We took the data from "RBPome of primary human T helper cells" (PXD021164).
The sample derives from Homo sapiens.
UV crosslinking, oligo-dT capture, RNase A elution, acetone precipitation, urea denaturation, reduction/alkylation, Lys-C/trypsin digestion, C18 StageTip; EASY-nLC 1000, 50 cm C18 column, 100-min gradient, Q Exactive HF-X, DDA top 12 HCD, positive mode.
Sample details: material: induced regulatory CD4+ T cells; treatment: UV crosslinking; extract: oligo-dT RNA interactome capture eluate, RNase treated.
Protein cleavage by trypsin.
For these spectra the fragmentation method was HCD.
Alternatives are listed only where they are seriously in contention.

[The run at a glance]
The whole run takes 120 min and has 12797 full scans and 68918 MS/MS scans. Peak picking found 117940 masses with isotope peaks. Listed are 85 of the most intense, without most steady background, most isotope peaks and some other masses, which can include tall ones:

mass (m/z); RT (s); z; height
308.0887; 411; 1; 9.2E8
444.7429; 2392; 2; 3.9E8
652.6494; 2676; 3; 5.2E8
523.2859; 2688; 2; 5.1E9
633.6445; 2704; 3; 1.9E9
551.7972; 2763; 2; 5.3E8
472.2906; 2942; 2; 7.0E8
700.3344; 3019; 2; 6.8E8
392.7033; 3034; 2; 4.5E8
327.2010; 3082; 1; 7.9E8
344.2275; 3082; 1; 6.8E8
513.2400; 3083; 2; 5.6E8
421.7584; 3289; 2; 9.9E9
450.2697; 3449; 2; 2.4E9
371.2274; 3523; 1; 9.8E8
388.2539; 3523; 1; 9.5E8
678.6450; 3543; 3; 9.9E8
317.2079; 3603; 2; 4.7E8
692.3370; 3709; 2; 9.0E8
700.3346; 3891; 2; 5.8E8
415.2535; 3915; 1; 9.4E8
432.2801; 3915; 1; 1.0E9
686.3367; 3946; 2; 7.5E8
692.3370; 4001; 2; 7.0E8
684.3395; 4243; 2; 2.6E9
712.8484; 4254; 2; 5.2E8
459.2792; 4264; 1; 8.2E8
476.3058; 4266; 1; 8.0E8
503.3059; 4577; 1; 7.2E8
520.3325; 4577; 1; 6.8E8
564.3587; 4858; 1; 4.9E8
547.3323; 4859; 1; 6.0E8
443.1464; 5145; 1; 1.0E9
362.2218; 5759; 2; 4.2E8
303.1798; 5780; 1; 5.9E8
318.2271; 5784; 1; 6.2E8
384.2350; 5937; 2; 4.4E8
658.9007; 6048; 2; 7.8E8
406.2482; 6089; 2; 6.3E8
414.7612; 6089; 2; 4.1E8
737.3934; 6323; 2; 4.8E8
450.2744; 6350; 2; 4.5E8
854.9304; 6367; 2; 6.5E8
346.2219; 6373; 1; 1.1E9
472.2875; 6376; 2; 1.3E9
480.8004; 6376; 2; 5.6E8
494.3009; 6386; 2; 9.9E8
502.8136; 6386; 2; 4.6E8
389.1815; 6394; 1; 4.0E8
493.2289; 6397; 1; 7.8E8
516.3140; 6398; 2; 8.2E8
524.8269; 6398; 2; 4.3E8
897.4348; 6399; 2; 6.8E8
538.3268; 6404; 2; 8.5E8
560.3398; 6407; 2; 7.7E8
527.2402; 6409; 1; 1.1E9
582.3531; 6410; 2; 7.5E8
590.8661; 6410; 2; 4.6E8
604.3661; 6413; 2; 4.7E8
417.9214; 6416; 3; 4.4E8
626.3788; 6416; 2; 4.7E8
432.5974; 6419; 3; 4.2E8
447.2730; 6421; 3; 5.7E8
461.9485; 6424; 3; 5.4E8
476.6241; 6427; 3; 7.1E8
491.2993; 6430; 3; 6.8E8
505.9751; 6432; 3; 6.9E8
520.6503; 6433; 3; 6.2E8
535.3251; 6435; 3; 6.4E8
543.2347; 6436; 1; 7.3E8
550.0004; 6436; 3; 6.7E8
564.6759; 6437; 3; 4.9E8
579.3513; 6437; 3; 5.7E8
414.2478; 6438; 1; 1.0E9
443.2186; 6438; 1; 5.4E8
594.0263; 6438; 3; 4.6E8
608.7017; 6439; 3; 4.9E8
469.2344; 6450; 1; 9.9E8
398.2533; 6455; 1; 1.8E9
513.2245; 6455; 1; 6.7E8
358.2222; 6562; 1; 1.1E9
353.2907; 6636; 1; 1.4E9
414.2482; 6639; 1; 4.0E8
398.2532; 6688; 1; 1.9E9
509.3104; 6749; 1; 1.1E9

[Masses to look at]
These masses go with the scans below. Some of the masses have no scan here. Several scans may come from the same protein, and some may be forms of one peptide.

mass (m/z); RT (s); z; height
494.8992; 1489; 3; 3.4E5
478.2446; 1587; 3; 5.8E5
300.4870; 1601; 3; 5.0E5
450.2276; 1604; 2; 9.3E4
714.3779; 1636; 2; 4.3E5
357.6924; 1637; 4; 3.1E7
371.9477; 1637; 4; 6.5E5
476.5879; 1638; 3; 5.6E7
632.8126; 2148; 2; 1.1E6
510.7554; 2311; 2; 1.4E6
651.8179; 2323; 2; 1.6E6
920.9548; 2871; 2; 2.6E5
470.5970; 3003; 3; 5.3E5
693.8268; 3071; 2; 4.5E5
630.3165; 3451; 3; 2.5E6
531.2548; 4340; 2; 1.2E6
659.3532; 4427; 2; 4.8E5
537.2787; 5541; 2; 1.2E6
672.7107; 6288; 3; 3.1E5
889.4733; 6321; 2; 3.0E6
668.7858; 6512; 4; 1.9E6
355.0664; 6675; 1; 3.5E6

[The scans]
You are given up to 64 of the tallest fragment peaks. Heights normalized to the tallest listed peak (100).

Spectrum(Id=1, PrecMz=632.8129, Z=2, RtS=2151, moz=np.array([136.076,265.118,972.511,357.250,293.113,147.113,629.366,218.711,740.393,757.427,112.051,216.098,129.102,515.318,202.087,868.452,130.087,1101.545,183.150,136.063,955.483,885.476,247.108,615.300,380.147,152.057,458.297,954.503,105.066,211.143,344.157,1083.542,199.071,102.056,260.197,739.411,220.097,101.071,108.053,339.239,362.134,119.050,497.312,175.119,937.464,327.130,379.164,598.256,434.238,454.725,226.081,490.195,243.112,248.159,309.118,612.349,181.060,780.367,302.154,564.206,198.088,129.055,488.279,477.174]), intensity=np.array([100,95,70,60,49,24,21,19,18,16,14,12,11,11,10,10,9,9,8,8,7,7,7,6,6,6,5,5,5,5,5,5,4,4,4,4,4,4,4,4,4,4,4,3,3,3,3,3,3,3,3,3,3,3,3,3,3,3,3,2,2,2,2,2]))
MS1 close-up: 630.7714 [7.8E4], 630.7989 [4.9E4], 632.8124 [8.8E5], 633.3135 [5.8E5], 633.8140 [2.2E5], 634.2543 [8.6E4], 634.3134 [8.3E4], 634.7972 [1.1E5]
Call: YESQQNGTPLK
How sure: secure
From: Protein PRRC2B (PRRC2B, Q5JSZ5)
Peak labels:
147.113	y1
260.197	y2
357.250	y3
458.297	y4
515.318	y5
629.366	y6
757.427	y7
885.476	y8
972.511	y9
1101.545	y10
293.113	b2
380.147	b3
129.102	y1-H2O
130.087	y1-NH3
339.239	y3-H2O
497.312	y5-H2O
739.411	y7-H2O
740.393	y7-NH3
868.452	y8-NH3
434.238	y8-H2O^2
954.503	y9-H2O
955.483	y9-NH3
1083.542	y10-H2O
362.134	b3-H2O
490.195	b4-H2O
265.118	a2
183.150	internal PL-CO
198.088	internal SQ-H2O
211.143	internal PL
216.098	internal SQ
344.157	internal SQQ
101.071	Imm-Q
102.056	Imm-E
136.076	Imm-Y

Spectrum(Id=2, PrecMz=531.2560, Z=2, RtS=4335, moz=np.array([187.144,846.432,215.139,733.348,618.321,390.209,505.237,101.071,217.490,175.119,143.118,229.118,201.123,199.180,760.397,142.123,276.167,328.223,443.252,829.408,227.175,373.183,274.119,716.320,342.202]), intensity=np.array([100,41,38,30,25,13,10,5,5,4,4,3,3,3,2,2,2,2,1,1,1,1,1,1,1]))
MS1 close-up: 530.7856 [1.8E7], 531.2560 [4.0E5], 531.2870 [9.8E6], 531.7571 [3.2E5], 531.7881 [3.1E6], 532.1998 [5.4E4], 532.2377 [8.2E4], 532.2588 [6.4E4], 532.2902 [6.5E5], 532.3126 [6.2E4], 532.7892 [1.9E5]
Call: DWAEAVGASR
How sure: probable
From: Protein PRRC2B (PRRC2B, Q5JSZ5)
Peak labels:
175.119	y1
390.209	y4
760.397	y8
373.183	y4-NH3
274.119	a2
Probably mixed in: TLLDIDNTR [z=2] - b2 215.139, y2 276.167, b3 328.223, b4 443.252, y4 505.237, y5 618.321, y6 733.348, y7 846.432

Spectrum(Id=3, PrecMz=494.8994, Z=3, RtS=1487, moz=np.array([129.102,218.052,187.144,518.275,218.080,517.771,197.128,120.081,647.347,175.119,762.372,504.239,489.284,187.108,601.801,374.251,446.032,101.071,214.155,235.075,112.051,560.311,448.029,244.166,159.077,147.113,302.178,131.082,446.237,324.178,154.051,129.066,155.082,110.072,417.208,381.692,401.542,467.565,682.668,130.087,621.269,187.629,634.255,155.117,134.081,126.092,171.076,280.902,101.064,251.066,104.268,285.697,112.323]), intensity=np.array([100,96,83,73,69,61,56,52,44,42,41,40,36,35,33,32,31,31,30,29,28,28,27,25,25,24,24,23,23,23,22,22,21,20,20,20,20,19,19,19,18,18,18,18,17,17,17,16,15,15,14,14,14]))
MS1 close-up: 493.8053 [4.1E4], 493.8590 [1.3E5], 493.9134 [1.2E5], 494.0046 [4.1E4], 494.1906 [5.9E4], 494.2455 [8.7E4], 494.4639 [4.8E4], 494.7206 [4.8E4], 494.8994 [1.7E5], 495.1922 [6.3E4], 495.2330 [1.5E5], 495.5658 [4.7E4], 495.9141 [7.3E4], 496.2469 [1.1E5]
Call: QLSM[Oxidation]SSADSADAKR
How sure: secure
From: Protein PRRC2B (PRRC2B, Q5JSZ5)
Peak labels:
175.119	y1
374.251	y3
187.629	y3^2
489.284	y4
560.311	y5
647.347	y6
324.178	y6^2
762.372	y7
381.692	y7^2
417.208	y8^2
504.239	y10^2
621.269	y12^2
101.071	a1
214.155	a2

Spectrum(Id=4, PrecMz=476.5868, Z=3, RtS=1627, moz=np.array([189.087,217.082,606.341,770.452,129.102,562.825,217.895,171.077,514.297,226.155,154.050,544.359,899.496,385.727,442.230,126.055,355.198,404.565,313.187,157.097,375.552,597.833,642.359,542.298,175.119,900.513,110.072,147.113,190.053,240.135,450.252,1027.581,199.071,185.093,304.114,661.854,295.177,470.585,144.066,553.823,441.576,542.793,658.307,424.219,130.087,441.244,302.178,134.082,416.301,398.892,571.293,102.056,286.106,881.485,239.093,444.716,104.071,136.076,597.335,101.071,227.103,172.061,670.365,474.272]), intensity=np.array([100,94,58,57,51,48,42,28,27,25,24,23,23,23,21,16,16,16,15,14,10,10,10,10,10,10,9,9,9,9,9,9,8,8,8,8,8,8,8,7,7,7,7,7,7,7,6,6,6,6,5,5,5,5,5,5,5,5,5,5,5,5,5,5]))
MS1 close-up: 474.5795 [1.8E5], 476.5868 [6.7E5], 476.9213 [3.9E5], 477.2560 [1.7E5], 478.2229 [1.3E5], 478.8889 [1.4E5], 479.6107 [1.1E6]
Call: SESPKEPEQLRK
How sure: secure
From: Heterogeneous nuclear ribonucleoprotein A1 (HNRNPA1, P09651) (or a close relative)
Peak labels:
147.113	y1
416.301	y3
544.359	y4
770.452	y6
385.727	y6^2
899.496	y7
450.252	y7^2
1027.581	y8
514.297	y8^2
562.825	y9^2
375.552	y9^3
606.341	y10^2
404.565	y10^3
217.082	b2
304.114	b3
658.307	b6
129.102	y1-H2O
130.087	y1-NH3
881.485	y7-H2O
441.244	y7-H2O^2
553.823	y9-H2O^2
597.335	y10-H2O^2
597.833	y10-NH3^2
661.854	y11-H2O^2
199.071	b2-H2O
286.106	b3-H2O
189.087	a2
470.585	precursor-H2O^3
157.097	internal SP-CO
185.093	internal SP
226.155	internal PK
227.103	internal EP
295.177	internal SPK-H2O
313.187	internal SPK
355.198	internal PKE
442.230	internal ESPK
101.071	Imm-Q
102.056	Imm-E

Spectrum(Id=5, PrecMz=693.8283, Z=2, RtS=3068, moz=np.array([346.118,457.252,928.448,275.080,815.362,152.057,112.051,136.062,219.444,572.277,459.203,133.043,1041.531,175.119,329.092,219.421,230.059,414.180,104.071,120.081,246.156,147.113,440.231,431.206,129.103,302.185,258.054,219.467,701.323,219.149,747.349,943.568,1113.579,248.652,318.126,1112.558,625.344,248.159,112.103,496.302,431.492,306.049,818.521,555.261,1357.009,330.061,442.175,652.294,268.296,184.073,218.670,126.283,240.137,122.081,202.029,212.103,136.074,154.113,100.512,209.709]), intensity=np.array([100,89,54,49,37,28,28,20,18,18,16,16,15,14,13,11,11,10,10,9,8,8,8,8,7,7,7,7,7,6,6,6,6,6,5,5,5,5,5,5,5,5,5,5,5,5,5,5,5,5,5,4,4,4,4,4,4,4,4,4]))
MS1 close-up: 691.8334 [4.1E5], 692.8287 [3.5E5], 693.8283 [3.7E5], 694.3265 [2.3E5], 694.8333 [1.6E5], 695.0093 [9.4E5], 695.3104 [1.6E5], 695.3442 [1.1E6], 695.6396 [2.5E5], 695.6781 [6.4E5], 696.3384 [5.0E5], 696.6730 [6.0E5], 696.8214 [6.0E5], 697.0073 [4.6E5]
Call: C[Carbamidomethyl]NAIINEDPNAR
How sure: secure
From: Kinesin-like protein KIF1C (KIF1C, O43896)
Peak labels:
175.119	y1
246.156	y2
457.252	y4
701.323	y6
928.448	y8
1041.531	y9
1112.558	y10
275.080	b2
346.118	b3
459.203	b4
258.054	b2-NH3
329.092	b3-NH3
442.175	b4-NH3
555.261	b5-NH3
133.043	a1
318.126	a3
431.206	a4
212.103	internal PN

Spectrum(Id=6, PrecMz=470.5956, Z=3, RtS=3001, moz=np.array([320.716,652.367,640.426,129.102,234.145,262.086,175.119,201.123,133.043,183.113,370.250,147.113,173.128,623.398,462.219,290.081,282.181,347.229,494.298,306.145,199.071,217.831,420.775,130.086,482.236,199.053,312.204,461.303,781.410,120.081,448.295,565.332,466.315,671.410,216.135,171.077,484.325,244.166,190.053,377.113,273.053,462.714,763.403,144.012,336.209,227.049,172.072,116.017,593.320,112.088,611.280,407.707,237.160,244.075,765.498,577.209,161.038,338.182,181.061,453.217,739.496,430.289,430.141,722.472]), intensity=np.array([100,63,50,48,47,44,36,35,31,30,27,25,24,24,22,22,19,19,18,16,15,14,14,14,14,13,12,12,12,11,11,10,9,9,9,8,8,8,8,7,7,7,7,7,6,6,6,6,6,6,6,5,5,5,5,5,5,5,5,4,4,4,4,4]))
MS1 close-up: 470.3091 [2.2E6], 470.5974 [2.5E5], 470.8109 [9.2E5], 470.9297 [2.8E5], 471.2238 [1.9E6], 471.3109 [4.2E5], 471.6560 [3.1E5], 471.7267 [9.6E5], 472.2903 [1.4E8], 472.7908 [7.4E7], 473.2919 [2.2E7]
Call: [Gln->pyro-Glu]-QRVDEKPSLGAVK
How sure: probable
From: Protein PRRC2B (PRRC2B, Q5JSZ5)
Peak labels:
147.113	y1
244.166	y5^2
671.410	y7
336.209	y7^2
482.236	b4
611.280	b5
306.145	b5^2
129.102	y1-H2O
130.086	y1-NH3
112.088	Imm-R-NH3
Probably mixed in: C[Carbamidomethyl]ESAFLSK [z=2] - y2 234.145, b2 290.081, y3 347.229, b3 377.113, y4 494.298, y5 565.332, y6 652.367, y7 781.410

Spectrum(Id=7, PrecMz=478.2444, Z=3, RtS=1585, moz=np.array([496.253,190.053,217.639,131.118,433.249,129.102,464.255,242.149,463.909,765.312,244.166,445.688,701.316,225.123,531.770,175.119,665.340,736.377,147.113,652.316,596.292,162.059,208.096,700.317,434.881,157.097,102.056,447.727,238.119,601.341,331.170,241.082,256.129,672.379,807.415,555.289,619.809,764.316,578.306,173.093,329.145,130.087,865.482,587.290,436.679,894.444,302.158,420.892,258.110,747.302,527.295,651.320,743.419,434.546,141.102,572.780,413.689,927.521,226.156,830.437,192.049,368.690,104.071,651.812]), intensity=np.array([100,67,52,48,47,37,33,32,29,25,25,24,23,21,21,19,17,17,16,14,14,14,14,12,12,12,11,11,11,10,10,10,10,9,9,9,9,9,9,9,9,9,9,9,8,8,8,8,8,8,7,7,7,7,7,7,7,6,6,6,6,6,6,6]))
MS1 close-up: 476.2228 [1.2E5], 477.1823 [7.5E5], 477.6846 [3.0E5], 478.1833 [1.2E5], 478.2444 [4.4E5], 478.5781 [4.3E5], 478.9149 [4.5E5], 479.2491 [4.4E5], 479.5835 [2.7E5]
Call: LQEAPSAASQM[Oxidation]KR
How sure: secure
From: Protein PRRC2B (PRRC2B, Q5JSZ5)
Peak labels:
175.119	y1
578.306	y4
665.340	y5
736.377	y6
368.690	y6^2
807.415	y7
894.444	y8
447.727	y8^2
496.253	y9^2
531.770	y10^2
596.292	y11^2
242.149	b2
601.341	y5-CH4SO
672.379	y6-CH4SO
743.419	y7-CH4SO
464.255	y9-CH4SO^2
587.290	y11-H2O^2
651.320	y12-H2O^2
651.812	y12-NH3^2
225.123	b2-NH3
238.119	internal APS-H2O
256.129	internal APS
329.145	internal QEA
102.056	Imm-E

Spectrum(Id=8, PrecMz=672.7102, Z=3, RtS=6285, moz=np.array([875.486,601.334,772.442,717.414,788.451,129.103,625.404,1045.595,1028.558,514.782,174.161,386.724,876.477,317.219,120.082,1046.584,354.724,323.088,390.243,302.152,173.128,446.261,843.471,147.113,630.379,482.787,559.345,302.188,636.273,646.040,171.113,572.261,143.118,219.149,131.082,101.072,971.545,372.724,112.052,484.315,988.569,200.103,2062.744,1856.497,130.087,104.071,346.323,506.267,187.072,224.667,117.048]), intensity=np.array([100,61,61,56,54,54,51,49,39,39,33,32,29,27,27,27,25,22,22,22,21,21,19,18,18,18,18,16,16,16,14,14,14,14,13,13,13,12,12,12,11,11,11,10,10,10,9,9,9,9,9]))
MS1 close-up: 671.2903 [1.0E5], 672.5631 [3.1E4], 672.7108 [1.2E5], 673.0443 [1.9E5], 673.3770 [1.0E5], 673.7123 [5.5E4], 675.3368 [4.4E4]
Call: LRELLM[Oxidation]AQGLSASALEGLK
How sure: secure
From: Kinesin-like protein KIF1C (KIF1C, O43896)
Peak labels:
147.113	y1
317.219	y3
446.261	y4
559.345	y5
630.379	y6
717.414	y7
788.451	y8
875.486	y9
988.569	y10
1045.595	y11
625.404	b5
772.442	b6
386.724	b6^2
843.471	b7
971.545	b8
1028.558	b9
514.782	b9^2
129.103	y1-H2O
130.087	y1-NH3
506.267	b9-NH3^2
143.118	internal GL-CO
171.113	internal GL
187.072	internal EG
200.103	internal AQ
101.072	Imm-Q

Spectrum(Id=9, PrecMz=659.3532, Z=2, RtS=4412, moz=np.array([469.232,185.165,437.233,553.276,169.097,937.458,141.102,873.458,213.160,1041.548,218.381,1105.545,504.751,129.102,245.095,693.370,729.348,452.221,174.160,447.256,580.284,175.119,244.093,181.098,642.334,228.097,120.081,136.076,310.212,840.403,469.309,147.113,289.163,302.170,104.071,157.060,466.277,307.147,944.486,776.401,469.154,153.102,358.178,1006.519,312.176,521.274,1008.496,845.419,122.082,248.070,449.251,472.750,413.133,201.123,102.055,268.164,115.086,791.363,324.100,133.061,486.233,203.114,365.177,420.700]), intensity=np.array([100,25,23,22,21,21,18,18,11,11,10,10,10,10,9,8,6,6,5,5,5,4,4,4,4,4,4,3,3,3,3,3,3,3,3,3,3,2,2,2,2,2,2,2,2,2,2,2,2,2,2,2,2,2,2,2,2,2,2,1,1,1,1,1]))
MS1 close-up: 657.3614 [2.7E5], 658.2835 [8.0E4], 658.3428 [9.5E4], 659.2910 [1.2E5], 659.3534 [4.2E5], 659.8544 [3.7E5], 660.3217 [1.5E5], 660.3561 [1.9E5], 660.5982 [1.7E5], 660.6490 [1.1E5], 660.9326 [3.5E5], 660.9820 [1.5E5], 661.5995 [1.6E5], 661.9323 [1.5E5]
Call: VLPAPM[Oxidation]LQYGGR
How sure: secure
From: Protein argonaute-3 (AGO3, Q9H9G7) (or a close relative)
Peak labels:
175.119	y1
289.163	y3
452.221	y4
580.284	y5
693.370	y6
840.403	y7
937.458	y8
469.232	y8^2
1008.496	y9
504.751	y9^2
1105.545	y10
553.276	y10^2
213.160	b2
310.212	b3
776.401	y7-CH4SO
873.458	y8-CH4SO
437.233	y8-CH4SO^2
472.750	y9-CH4SO^2
1041.548	y10-CH4SO
521.274	y10-CH4SO^2
185.165	a2
141.102	internal PA-CO
169.097	internal PA
245.095	internal PM[Oxidation]
358.178	internal PM[Oxidation]L
136.076	Imm-Y

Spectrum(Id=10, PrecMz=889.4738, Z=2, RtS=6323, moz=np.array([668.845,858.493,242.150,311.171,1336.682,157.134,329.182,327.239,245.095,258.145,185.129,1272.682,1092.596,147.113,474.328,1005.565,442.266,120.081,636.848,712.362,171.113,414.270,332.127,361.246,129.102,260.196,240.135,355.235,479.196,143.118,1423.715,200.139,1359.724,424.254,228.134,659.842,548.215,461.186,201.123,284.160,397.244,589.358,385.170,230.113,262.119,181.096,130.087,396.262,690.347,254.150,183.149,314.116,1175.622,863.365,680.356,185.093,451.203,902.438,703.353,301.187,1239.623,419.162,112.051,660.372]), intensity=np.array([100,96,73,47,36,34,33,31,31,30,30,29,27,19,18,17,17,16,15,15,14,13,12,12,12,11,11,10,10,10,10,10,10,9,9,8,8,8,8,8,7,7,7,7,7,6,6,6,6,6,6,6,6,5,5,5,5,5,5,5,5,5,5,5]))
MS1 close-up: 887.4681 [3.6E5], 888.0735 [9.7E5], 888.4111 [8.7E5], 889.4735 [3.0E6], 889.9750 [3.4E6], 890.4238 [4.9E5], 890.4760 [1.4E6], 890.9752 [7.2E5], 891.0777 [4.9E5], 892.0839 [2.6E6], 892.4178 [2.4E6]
Call: AIGLSPM[Oxidation]SFPTADLTLK
How sure: secure
From: Protein PRRC2B (PRRC2B, Q5JSZ5)
Peak labels:
147.113	y1
260.196	y2
361.246	y3
474.328	y4
589.358	y5
858.493	y8
1005.565	y9
1092.596	y10
1239.623	y11
1336.682	y12
668.845	y12^2
1423.715	y13
712.362	y13^2
185.129	b2
242.150	b3
355.235	b4
442.266	b5
129.102	y1-H2O
130.087	y1-NH3
1272.682	y12-CH4SO
636.848	y12-CH4SO^2
659.842	y12-H2O^2
1359.724	y13-CH4SO
703.353	y13-H2O^2
424.254	b5-H2O
902.438	b9-H2O
157.134	a2
327.239	a4
414.270	a5
143.118	internal IG-CO
171.113	internal IG
185.093	internal SP
201.123	internal LS
240.135	internal GLS-H2O
245.095	internal PM[Oxidation]
258.145	internal GLS
314.116	internal SPM[Oxidation]-H2O
332.127	internal SPM[Oxidation]
385.170	internal PTAD
419.162	internal SPM[Oxidation]S
479.196	internal PM[Oxidation]SF
120.081	Imm-F

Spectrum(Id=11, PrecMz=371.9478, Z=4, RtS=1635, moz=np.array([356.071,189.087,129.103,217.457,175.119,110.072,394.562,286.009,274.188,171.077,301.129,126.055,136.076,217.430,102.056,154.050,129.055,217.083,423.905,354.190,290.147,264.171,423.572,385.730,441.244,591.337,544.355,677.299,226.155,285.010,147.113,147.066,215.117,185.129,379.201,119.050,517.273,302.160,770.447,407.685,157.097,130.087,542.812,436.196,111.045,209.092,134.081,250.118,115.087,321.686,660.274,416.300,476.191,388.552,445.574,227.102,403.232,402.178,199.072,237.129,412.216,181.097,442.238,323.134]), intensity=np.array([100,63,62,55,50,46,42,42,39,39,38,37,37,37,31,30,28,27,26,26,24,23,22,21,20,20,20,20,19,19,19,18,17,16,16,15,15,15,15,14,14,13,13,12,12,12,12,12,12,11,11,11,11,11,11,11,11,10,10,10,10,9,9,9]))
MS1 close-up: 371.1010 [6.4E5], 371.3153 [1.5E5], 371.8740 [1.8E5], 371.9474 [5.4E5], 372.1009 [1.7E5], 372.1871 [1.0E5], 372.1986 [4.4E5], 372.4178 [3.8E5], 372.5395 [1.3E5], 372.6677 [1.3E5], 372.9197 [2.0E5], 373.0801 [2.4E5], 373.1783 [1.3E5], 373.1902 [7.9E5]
Against scan 4, this peptide measures about 57.02 Da heavier. Shared peaks include that scan's b2, y1, y3, y4, y6 and y6^2. Moved by the same mass, divided by the ion's charge: scan 4's y8^2 to 542.812, y9^2 to 591.337, y9^3 to 394.562, y10^3 to 423.572.
Call: SESPKE[Carbamidomethyl]PEQLRK
How sure: favoured
Close rivals: SESPK[Carbamidomethyl]EPEQLRK [outside chance]
The peaks do not settle the modification site.
From: Heterogeneous nuclear ribonucleoprotein A1 (HNRNPA1, P09651) (or a close relative), if the peptide is right
Peak labels (best match):
147.113	y1
416.300	y3
544.355	y4
770.447	y6
385.730	y6^2
542.812	y8^2
591.337	y9^2
394.562	y9^3
423.572	y10^3
217.083	b2
129.103	y1-H2O
130.087	y1-NH3
264.171	y4-NH3^2
199.072	b2-H2O
189.087	a2
102.056	Imm-E
423.905	y10^3 13C

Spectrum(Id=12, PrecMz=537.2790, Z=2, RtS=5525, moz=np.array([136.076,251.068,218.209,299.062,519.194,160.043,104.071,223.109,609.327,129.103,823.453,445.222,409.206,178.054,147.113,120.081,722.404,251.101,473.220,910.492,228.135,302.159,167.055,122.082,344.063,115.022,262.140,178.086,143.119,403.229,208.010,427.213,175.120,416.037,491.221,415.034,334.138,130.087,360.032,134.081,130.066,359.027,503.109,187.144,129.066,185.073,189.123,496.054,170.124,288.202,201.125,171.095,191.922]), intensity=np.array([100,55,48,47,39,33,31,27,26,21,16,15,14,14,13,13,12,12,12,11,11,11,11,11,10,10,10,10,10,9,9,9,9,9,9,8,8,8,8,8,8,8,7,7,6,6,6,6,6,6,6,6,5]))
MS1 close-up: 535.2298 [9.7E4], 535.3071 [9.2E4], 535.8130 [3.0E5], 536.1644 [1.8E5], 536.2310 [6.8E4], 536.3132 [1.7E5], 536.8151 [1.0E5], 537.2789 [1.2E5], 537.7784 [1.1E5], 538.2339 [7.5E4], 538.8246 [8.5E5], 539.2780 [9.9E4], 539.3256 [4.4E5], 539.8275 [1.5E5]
Call: YSTLSLFDK
How sure: secure
From: Protein PRRC2B (PRRC2B, Q5JSZ5)
Peak labels:
147.113	y1
262.140	y2
409.206	y3
609.327	y5
722.404	y6
823.453	y7
910.492	y8
251.101	b2
129.103	y1-H2O
130.087	y1-NH3
403.229	y7-H2O^2
334.138	b3-H2O
223.109	a2
120.081	Imm-F
136.076	Imm-Y

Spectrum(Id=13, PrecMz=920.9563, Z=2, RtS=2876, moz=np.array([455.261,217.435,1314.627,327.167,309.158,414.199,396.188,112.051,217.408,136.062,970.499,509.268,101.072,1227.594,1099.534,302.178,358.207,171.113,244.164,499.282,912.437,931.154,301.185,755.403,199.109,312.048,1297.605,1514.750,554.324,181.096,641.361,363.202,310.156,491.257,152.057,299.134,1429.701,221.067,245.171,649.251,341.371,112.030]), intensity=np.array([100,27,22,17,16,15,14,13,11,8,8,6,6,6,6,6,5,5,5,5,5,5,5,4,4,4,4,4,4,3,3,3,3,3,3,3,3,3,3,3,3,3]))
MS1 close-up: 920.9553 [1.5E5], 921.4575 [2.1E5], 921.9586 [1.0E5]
Call: PTQSISQENTNSVPGGPK
How sure: secure
From: Protein PRRC2B (PRRC2B, Q5JSZ5)
Peak labels:
244.164	y2
301.185	y3
358.207	y4
455.261	y5
554.324	y6
641.361	y7
755.403	y8
970.499	y10
1099.534	y11
1227.594	y12
1314.627	y13
1514.750	y15
199.109	b2
327.167	b3
414.199	b4
1297.605	y13-NH3
181.096	b2-H2O
309.158	b3-H2O
396.188	b4-H2O
509.268	b5-H2O
171.113	a2
912.437	precursor-NH3^2
101.072	Imm-Q

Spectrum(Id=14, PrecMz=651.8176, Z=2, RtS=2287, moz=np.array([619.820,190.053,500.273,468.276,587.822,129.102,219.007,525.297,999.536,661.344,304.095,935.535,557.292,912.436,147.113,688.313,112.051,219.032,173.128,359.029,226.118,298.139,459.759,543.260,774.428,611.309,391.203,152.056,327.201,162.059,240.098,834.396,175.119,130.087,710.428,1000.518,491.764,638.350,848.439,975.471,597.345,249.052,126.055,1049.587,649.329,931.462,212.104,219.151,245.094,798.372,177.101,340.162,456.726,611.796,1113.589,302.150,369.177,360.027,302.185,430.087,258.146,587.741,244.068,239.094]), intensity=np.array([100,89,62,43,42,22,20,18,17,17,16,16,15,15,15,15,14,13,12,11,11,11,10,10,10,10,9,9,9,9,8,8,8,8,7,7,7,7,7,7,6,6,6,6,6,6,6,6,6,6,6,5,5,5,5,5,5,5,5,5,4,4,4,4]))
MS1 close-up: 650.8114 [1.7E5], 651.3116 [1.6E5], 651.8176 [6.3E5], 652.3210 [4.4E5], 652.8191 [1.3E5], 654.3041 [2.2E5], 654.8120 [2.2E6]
Call: [Acetyl]-M[Oxidation]NPQIRNPM[Oxidation]K
How sure: secure
From: DNA dC->dU-editing enzyme APOBEC-3C (APOBEC3C, Q9NRW3)
Peak labels:
147.113	y1
391.203	y3
661.344	y5
774.428	y6
999.536	y8
500.273	y8^2
1113.589	y9
557.292	y9^2
190.053	b1
304.095	b2
912.436	b7
456.726	b7^2
129.102	y1-H2O
130.087	y1-NH3
327.201	y3-CH4SO
597.345	y5-CH4SO
710.428	y6-CH4SO
935.535	y8-CH4SO
468.276	y8-CH4SO^2
491.764	y8-NH3^2
1049.587	y9-CH4SO
525.297	y9-CH4SO^2
240.098	b2-CH4SO
848.439	b7-CH4SO
162.059	a1
619.820	precursor-CH4SO^2
340.162	internal NPQ

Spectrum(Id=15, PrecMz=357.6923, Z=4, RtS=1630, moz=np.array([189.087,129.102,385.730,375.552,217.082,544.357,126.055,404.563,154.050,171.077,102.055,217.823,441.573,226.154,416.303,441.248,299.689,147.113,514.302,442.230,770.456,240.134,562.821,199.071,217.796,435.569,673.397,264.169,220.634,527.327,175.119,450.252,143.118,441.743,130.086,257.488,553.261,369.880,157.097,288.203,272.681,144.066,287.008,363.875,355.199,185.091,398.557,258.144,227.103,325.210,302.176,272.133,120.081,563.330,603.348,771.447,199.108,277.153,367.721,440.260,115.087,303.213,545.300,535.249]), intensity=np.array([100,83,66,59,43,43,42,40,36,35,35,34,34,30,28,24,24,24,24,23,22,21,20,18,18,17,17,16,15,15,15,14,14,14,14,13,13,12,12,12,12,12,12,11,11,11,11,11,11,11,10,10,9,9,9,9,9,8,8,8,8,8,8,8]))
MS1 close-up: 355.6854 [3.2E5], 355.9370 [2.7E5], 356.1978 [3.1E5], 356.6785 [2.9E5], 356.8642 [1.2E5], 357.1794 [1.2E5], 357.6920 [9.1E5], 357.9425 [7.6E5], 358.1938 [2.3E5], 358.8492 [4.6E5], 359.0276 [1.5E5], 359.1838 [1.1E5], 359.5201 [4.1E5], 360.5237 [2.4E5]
Same neutral mass as scan 4, at another charge and at about the same time. Shared peaks include that scan's y4, y6, y6^2, y7^2, y8^2, y9^2, y9^3 and y10^3.
Call: SESPKEPEQLRK
How sure: secure
From: Heterogeneous nuclear ribonucleoprotein A1 (HNRNPA1, P09651) (or a close relative)
Peak labels:
147.113	y1
303.213	y2
416.303	y3
544.357	y4
272.681	y4^2
673.397	y5
770.456	y6
385.730	y6^2
257.488	y6^3
450.252	y7^2
514.302	y8^2
562.821	y9^2
375.552	y9^3
404.563	y10^3
217.082	b2
129.102	y1-H2O
130.086	y1-NH3
527.327	y4-NH3
264.169	y4-NH3^2
441.248	y7-H2O^2
441.743	y7-NH3^2
199.071	b2-H2O
189.087	a2
157.097	internal SP-CO
185.091	internal SP
199.108	internal EP-CO
226.154	internal PK
227.103	internal EP
240.134	internal KE-H2O
258.144	internal KE
355.199	internal PKE
442.230	internal ESPK
102.055	Imm-E

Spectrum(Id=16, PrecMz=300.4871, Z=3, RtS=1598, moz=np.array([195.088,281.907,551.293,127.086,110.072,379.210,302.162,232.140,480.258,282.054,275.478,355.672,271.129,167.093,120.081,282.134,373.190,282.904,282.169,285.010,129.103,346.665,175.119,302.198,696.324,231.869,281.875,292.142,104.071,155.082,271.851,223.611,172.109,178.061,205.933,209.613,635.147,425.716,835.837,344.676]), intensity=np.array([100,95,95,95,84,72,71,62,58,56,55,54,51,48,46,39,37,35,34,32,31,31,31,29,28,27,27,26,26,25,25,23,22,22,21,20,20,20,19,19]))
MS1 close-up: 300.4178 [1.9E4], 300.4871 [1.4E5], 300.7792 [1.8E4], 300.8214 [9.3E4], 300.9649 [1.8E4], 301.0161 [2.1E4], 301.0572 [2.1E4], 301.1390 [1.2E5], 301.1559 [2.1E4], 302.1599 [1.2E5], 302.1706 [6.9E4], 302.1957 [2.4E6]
Call: GPGHATFGR
How sure: secure
From: Protein PRRC2B (PRRC2B, Q5JSZ5)
Peak labels:
175.119	y1
232.140	y2
379.210	y3
480.258	y4
551.293	y5
344.676	y6^2
373.190	y7^2
155.082	b2
127.086	a2
292.142	internal PGH
110.072	Imm-H
120.081	Imm-F

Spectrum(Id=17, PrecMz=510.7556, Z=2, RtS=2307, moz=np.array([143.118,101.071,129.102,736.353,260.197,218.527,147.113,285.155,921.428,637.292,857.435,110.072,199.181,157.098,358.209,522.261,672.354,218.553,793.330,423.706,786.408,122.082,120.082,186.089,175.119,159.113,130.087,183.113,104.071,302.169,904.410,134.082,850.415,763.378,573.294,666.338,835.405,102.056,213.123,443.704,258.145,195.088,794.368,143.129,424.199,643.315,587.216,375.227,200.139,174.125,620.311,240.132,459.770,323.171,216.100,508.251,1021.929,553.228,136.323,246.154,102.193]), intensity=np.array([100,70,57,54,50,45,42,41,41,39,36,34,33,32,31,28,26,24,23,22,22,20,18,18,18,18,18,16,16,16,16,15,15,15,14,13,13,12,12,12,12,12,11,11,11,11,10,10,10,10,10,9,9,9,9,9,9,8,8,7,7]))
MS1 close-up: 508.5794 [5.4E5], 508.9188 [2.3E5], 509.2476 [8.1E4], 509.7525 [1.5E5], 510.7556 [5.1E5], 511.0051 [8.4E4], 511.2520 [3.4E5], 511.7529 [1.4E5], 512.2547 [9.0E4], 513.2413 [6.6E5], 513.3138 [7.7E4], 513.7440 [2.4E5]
Call: VGQVDM[Oxidation]DIK
How sure: secure
From: Kinesin-like protein KIF1C (KIF1C, O43896)
Peak labels:
147.113	y1
260.197	y2
375.227	y3
522.261	y4
637.292	y5
736.353	y6
921.428	y8
157.098	b2
285.155	b3
130.087	y1-NH3
672.354	y6-CH4SO
423.706	y7-H2O^2
424.199	y7-NH3^2
857.435	y8-CH4SO
904.410	y8-NH3
129.102	a2
101.071	Imm-Q

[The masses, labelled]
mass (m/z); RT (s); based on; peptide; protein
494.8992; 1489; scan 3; QLSM[Oxidation]SSADSADAKR; PRRC2B
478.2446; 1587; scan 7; LQEAPSAASQM[Oxidation]KR; PRRC2B
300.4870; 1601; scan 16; GPGHATFGR; PRRC2B
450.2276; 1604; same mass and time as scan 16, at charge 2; GPGHATFGR; PRRC2B
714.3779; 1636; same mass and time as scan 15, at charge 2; SESPKEPEQLRK; HNRNPA1 (or a close relative)
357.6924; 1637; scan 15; SESPKEPEQLRK; HNRNPA1 (or a close relative)
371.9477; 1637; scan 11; SESPKE[Carbamidomethyl]PEQLRK (uncertain); HNRNPA1 (or a close relative), if the peptide is right
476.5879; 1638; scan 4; SESPKEPEQLRK; HNRNPA1 (or a close relative)
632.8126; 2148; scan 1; YESQQNGTPLK; PRRC2B
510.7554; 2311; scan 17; VGQVDM[Oxidation]DIK; KIF1C
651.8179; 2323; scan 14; [Acetyl]-M[Oxidation]NPQIRNPM[Oxidation]K; APOBEC3C
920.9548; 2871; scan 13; PTQSISQENTNSVPGGPK; PRRC2B
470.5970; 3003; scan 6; [Gln->pyro-Glu]-QRVDEKPSLGAVK; PRRC2B
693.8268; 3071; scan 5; C[Carbamidomethyl]NAIINEDPNAR; KIF1C
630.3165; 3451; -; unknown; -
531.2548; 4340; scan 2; DWAEAVGASR; PRRC2B
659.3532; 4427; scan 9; VLPAPM[Oxidation]LQYGGR; AGO3 (or a close relative)
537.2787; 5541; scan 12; YSTLSLFDK; PRRC2B
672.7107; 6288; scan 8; LRELLM[Oxidation]AQGLSASALEGLK; KIF1C
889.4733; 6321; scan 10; AIGLSPM[Oxidation]SFPTADLTLK; PRRC2B
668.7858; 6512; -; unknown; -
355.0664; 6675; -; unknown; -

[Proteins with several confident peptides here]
- Scans 1, 2, 3, 6, 7, 10, 12, 13 and 16: 9 peptides of Protein PRRC2B (PRRC2B, Q5JSZ5). These scans cover residues 18-26, 125-142, 414-427, 434-443, 1007-1015, 1456-1466, 1839-1855 and 2188-2213 of its 2229 residues.
- Scans 5, 8 and 17: 3 peptides of Kinesin-like protein KIF1C (KIF1C, O43896). These scans cover residues 350-361, 373-391 and 525-533 of its 1103 residues.